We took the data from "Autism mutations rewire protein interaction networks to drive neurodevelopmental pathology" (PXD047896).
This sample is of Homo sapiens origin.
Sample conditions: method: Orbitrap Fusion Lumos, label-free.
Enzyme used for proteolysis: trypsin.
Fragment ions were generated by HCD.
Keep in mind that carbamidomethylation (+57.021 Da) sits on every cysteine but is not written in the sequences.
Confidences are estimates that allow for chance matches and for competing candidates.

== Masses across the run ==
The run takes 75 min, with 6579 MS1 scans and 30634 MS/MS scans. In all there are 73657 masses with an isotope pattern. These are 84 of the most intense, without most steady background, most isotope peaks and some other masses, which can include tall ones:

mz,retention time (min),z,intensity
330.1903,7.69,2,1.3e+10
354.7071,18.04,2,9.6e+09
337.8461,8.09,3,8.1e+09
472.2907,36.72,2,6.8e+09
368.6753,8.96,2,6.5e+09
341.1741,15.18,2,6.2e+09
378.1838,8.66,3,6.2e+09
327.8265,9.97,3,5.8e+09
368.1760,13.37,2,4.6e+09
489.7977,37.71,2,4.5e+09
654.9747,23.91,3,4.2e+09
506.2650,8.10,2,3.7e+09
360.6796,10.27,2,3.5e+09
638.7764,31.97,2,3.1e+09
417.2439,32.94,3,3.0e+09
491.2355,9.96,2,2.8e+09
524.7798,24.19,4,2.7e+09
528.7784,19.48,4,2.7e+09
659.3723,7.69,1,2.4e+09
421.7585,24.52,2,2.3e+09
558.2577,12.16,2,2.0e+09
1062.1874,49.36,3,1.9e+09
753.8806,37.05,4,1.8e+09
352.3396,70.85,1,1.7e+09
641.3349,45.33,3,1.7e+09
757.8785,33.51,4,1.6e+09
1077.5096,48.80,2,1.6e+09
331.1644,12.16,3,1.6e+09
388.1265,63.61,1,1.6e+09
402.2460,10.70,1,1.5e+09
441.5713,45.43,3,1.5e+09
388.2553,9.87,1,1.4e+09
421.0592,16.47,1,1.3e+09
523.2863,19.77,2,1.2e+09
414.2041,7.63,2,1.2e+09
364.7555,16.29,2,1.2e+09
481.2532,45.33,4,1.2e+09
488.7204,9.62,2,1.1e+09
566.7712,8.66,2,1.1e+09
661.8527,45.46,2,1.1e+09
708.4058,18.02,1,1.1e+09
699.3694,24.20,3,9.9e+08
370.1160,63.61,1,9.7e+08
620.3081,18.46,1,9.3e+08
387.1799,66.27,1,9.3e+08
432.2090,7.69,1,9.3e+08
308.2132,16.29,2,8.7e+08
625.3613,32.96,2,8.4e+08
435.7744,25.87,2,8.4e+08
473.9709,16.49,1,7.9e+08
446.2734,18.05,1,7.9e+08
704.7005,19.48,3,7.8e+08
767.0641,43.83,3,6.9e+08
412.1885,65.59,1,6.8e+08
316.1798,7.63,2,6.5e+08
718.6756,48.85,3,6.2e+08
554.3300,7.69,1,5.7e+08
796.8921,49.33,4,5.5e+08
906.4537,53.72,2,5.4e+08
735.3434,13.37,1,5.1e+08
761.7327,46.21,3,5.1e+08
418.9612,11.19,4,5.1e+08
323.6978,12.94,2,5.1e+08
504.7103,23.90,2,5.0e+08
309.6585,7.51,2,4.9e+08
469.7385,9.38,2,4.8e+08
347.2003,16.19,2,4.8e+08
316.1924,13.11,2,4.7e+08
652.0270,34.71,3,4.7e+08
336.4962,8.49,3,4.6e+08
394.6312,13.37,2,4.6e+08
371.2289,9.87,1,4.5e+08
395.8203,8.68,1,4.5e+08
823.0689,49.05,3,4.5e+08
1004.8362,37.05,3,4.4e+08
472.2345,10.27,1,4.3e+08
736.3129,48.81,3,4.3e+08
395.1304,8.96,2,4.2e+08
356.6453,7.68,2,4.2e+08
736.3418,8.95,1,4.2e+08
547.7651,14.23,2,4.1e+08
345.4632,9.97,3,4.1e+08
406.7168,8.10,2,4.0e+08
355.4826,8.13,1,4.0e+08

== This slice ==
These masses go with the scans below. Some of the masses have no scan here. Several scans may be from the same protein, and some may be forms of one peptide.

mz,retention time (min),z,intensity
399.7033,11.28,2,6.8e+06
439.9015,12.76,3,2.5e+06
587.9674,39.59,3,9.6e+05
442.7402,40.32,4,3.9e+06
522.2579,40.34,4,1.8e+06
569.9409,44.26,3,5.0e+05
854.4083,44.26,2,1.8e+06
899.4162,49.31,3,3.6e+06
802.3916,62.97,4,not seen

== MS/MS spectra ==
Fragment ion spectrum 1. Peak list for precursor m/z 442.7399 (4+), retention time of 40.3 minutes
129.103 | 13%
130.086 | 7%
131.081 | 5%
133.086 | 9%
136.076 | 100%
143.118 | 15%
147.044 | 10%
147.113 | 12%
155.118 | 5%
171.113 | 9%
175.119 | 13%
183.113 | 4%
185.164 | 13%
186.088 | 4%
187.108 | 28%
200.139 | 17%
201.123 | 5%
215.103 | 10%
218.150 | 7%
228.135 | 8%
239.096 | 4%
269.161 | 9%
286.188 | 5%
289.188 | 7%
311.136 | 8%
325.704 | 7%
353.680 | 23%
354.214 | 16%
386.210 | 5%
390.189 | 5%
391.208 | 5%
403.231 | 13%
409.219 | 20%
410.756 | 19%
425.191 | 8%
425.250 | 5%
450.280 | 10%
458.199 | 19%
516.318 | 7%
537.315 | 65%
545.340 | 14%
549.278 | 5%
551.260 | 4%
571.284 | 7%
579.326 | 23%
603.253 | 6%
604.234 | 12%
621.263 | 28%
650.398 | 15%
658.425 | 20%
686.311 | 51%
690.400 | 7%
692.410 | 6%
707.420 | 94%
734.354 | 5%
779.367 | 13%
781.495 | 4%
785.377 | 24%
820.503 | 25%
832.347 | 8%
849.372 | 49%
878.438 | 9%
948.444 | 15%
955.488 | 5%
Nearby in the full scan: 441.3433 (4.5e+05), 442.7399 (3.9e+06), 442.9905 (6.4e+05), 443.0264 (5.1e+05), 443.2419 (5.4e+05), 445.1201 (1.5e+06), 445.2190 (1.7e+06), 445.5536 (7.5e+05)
Fragment matches:
m/z 147.113: y1
m/z 450.280: y3
m/z 537.315: y4
m/z 269.161: y4(2+)
m/z 650.398: y5
m/z 325.704: y5(2+)
m/z 707.420: y6
m/z 354.214: y6(2+)
m/z 820.503: y7
m/z 410.756: y7(2+)
m/z 621.263: b5
m/z 311.136: b5(2+)
m/z 734.354: b6
m/z 849.372: b7
m/z 425.191: b7(2+)
m/z 948.444: b8
m/z 129.103: y1-18
m/z 130.086: y1-17
m/z 286.188: y2-17
m/z 690.400: y6-17
m/z 603.253: b5-18
m/z 604.234: b5-17
m/z 832.347: b7-17
m/z 551.260: b10-17(2+)
m/z 143.118: int. LG-28
m/z 171.113: int. LG
m/z 183.113: int. LS-18
m/z 187.108: int. DV-28
m/z 201.123: int. LS
m/z 215.103: int. DV
m/z 391.208: int. SFR
m/z 458.199: int. GRED
m/z 136.076: imm(Y)
Top hit: YGREDLDVLGLSFRK
Posterior probability: 99%
Competing matches: none

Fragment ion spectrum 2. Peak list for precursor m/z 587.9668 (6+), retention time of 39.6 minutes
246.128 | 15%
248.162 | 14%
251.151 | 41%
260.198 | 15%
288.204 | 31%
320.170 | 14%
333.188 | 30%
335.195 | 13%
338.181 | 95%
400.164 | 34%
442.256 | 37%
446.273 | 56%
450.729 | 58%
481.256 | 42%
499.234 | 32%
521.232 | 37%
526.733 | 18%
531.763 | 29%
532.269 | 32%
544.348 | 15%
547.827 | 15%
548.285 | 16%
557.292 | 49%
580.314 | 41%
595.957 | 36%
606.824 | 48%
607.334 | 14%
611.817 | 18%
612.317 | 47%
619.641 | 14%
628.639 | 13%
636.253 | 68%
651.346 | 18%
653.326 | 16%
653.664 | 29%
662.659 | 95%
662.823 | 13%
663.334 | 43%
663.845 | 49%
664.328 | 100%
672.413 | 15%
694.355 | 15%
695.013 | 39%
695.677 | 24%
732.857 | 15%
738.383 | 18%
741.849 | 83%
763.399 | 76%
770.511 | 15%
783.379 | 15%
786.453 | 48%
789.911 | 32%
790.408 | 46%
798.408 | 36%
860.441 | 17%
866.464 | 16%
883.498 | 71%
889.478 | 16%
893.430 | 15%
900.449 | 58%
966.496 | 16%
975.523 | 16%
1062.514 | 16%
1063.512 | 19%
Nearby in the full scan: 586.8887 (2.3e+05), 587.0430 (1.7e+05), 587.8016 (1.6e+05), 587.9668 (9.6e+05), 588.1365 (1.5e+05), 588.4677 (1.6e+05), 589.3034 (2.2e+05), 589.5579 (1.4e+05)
Fragment matches:
m/z 248.162: y2
m/z 335.195: y3
m/z 664.328: y6
m/z 763.399: y7
m/z 900.449: y8
m/z 450.729: y8(2+)
m/z 557.292: y10(2+)
m/z 606.824: y11(2+)
m/z 663.845: y12(2+)
m/z 338.181: b3
m/z 580.314: b5
m/z 651.346: b6
m/z 738.383: b7
m/z 966.496: b9
m/z 612.317: b11(2+)
m/z 619.641: b16(3+)
m/z 662.659: b17(3+)
m/z 695.013: b18(3+)
m/z 548.285: y10-18(2+)
m/z 320.170: b3-18
m/z 251.151: int. LH
Top hit: SLHLEASLDKELYYHGEPLNVNVHVTNNSTK picked at isotope +1
Posterior probability: 95%
Competing matches: none

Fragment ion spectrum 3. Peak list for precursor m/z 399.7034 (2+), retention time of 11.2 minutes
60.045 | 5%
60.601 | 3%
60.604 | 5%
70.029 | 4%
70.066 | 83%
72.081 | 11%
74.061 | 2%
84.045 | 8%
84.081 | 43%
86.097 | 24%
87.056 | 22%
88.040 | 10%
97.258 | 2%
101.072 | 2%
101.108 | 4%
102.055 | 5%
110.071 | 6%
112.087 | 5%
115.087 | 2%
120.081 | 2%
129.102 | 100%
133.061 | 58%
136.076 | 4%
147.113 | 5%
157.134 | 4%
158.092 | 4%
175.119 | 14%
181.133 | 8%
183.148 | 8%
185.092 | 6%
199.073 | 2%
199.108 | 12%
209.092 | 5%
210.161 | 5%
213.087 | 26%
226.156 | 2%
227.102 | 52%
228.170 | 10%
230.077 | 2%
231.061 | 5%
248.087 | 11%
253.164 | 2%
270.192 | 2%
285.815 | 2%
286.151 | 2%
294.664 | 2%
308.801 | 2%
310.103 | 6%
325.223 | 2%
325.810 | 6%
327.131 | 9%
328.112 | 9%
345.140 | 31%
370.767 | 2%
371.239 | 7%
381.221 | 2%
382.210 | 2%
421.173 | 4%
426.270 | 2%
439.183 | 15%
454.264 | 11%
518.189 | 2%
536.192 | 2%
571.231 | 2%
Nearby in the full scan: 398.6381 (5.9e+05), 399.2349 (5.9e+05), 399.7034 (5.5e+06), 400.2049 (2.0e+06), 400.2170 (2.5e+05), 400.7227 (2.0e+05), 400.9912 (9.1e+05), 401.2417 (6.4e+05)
Fragment matches:
m/z 133.061: y1
m/z 248.087: y2
m/z 345.140: y3
m/z 571.231: y5
m/z 228.170: b2
m/z 325.223: b3
m/z 454.264: b4
m/z 230.077: y2-18
m/z 231.061: y2-17
m/z 327.131: y3-18
m/z 328.112: y3-17
m/z 210.161: b2-18
m/z 101.108: a1
m/z 426.270: a4
m/z 439.183: int. PEPD
m/z 70.066: imm(P)
m/z 72.081: imm(V)
m/z 84.045: imm(E-18)
m/z 84.081: imm(K-17)
m/z 87.056: imm(N)
m/z 88.040: imm(D)
m/z 102.055: imm(E)
Top hit: KVPEPDN
Posterior probability: 95%
Competing matches: none

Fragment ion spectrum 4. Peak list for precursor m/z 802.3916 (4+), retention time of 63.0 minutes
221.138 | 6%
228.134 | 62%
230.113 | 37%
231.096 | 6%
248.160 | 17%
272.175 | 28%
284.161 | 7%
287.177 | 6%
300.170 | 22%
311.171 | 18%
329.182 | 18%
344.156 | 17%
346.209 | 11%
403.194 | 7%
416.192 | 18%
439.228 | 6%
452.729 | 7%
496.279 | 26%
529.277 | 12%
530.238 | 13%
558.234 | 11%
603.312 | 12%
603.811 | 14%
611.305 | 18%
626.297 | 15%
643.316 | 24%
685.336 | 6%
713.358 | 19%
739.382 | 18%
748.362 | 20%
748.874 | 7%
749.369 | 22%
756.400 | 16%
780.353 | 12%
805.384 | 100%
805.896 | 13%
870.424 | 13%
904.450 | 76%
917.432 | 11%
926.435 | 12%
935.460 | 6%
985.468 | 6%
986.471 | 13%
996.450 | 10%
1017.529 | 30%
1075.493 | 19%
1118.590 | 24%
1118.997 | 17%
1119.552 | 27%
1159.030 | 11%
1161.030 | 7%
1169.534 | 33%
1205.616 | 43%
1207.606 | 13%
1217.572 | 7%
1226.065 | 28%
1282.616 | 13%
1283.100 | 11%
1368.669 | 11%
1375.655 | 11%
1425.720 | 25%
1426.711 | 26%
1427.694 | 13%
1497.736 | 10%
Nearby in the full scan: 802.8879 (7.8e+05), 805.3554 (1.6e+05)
Fragment matches: none
Top hit: unknown

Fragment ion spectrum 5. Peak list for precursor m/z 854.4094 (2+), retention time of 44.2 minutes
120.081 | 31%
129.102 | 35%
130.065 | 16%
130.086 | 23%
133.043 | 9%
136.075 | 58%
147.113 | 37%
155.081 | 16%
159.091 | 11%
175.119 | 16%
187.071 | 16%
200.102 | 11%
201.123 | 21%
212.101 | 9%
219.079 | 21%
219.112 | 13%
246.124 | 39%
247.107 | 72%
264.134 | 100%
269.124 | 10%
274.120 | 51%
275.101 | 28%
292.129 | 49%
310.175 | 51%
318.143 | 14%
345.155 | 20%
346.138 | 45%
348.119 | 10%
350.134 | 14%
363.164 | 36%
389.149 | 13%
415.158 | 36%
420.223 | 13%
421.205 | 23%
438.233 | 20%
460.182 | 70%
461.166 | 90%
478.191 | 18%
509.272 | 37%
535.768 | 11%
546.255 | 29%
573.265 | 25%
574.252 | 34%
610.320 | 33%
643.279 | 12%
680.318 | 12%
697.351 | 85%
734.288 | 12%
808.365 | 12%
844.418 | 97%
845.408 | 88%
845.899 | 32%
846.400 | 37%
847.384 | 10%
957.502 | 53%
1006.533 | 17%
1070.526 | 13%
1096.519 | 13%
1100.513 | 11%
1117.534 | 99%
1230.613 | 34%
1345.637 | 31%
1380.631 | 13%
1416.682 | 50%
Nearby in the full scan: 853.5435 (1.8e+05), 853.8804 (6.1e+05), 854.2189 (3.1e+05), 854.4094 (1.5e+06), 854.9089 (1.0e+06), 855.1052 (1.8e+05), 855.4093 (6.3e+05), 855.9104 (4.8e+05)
Fragment matches:
m/z 147.113: y1
m/z 310.175: y2
m/z 438.233: y3
m/z 509.272: y4
m/z 610.320: y5
m/z 697.351: y6
m/z 844.418: y7
m/z 957.502: y8
m/z 1117.534: y9
m/z 1230.613: y10
m/z 1345.637: y11
m/z 1416.682: y12
m/z 292.129: b2
m/z 363.164: b3
m/z 478.191: b4
m/z 129.102: y1-18
m/z 130.086: y1-17
m/z 420.223: y3-18
m/z 421.205: y3-17
m/z 680.318: y6-17
m/z 1100.513: y9-17
m/z 274.120: b2-18
m/z 275.101: b2-17
m/z 345.155: b3-18
m/z 346.138: b3-17
m/z 460.182: b4-18
m/z 461.166: b4-17
m/z 573.265: b5-18
m/z 574.252: b5-17
m/z 734.288: b6-17
m/z 1380.631: b12-18
m/z 264.134: a2
m/z 845.408: parent-18(2+)
m/z 845.899: parent-17(2+)
m/z 187.071: int. AD
m/z 200.102: int. AQ
m/z 350.134: int. YAD
m/z 389.149: int. DIC
m/z 120.081: imm(F)
m/z 133.043: imm(C(cam))
m/z 136.075: imm(Y)
m/z 846.400: parent-17(2+) 13C
Top hit: QYADICLFSTAQYK
Posterior probability: 99%
Competing matches: none

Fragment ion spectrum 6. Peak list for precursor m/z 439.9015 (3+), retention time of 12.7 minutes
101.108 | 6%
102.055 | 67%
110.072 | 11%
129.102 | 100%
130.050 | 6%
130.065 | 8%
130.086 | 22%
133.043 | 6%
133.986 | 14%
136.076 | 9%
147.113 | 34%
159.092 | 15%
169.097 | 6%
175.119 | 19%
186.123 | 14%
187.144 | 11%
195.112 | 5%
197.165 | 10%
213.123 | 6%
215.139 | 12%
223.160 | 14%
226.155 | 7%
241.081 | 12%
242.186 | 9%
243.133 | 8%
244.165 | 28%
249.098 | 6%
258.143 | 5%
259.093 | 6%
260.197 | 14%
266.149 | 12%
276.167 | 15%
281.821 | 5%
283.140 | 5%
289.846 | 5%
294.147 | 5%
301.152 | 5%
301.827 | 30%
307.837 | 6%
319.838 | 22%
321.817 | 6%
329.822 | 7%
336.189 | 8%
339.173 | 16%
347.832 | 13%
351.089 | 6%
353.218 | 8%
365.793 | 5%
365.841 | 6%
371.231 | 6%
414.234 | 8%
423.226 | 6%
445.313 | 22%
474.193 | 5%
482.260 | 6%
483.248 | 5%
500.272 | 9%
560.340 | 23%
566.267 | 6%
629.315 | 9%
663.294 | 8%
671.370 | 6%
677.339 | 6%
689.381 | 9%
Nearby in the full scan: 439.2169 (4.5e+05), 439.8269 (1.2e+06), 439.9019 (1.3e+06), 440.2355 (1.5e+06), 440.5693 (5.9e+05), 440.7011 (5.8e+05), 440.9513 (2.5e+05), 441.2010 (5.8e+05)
Fragment matches:
m/z 147.113: y1
m/z 260.197: y2
m/z 445.313: y4
m/z 223.160: y4(2+)
m/z 560.340: y5
m/z 689.381: y6
m/z 242.186: b2
m/z 371.231: b3
m/z 500.272: b4
m/z 629.315: b5
m/z 129.102: y1-18
m/z 130.086: y1-17
m/z 671.370: y6-18
m/z 336.189: y6-18(2+)
m/z 353.218: b3-18
m/z 482.260: b4-18
m/z 483.248: b4-17
m/z 101.108: a1
m/z 301.152: int. DGK
m/z 414.234: int. DGKL
m/z 102.055: imm(E)
Top hit: KLEEEEDGKLK
Posterior probability: 99%
Competing matches: none

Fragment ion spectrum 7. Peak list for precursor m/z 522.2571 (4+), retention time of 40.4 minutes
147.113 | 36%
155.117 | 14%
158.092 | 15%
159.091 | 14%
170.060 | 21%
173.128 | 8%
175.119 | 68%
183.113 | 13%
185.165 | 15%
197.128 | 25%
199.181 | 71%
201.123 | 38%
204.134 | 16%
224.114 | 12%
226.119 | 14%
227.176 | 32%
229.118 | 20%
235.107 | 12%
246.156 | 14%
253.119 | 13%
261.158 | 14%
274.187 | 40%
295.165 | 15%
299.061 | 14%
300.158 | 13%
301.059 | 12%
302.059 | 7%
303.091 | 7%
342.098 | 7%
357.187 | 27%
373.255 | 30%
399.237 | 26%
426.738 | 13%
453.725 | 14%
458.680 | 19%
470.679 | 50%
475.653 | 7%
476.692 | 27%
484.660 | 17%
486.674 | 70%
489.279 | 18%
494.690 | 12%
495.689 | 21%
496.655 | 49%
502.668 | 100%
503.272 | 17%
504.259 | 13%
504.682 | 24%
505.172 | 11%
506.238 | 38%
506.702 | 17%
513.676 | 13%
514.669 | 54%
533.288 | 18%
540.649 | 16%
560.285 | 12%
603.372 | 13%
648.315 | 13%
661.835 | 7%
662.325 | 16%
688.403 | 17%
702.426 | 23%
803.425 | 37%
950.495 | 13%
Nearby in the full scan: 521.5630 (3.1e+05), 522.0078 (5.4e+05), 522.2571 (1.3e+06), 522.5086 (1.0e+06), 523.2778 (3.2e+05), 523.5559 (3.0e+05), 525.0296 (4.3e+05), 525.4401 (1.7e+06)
Fragment matches: none
Top hit: none found

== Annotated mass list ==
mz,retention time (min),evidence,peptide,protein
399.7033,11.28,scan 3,KVPEPDN,TOP1
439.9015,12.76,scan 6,KLEEEEDGKLK,TOP1
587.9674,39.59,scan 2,SLHLEASLDKELYYHGEPLNVNVHVTNNSTK picked at isotope +1,ARRB2
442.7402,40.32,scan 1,YGREDLDVLGLSFRK,ARRB2
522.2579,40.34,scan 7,unknown,-
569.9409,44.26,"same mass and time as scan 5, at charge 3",QYADICLFSTAQYK,ARRB2
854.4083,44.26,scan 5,QYADICLFSTAQYK,ARRB2
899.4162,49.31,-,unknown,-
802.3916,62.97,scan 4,unknown,-

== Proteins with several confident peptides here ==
- Scans 1, 2 and 5: 3 peptides of Beta-arrestin-2 (ARRB2, P32121). These scans cover residues 64-78, 197-227 and 238-251 of its 409 residues.
- Scans 3 and 6: 2 peptides of DNA topoisomerase 1 (TOP1, P11387). These scans cover residues 164-174 and 184-190 of its 765 residues.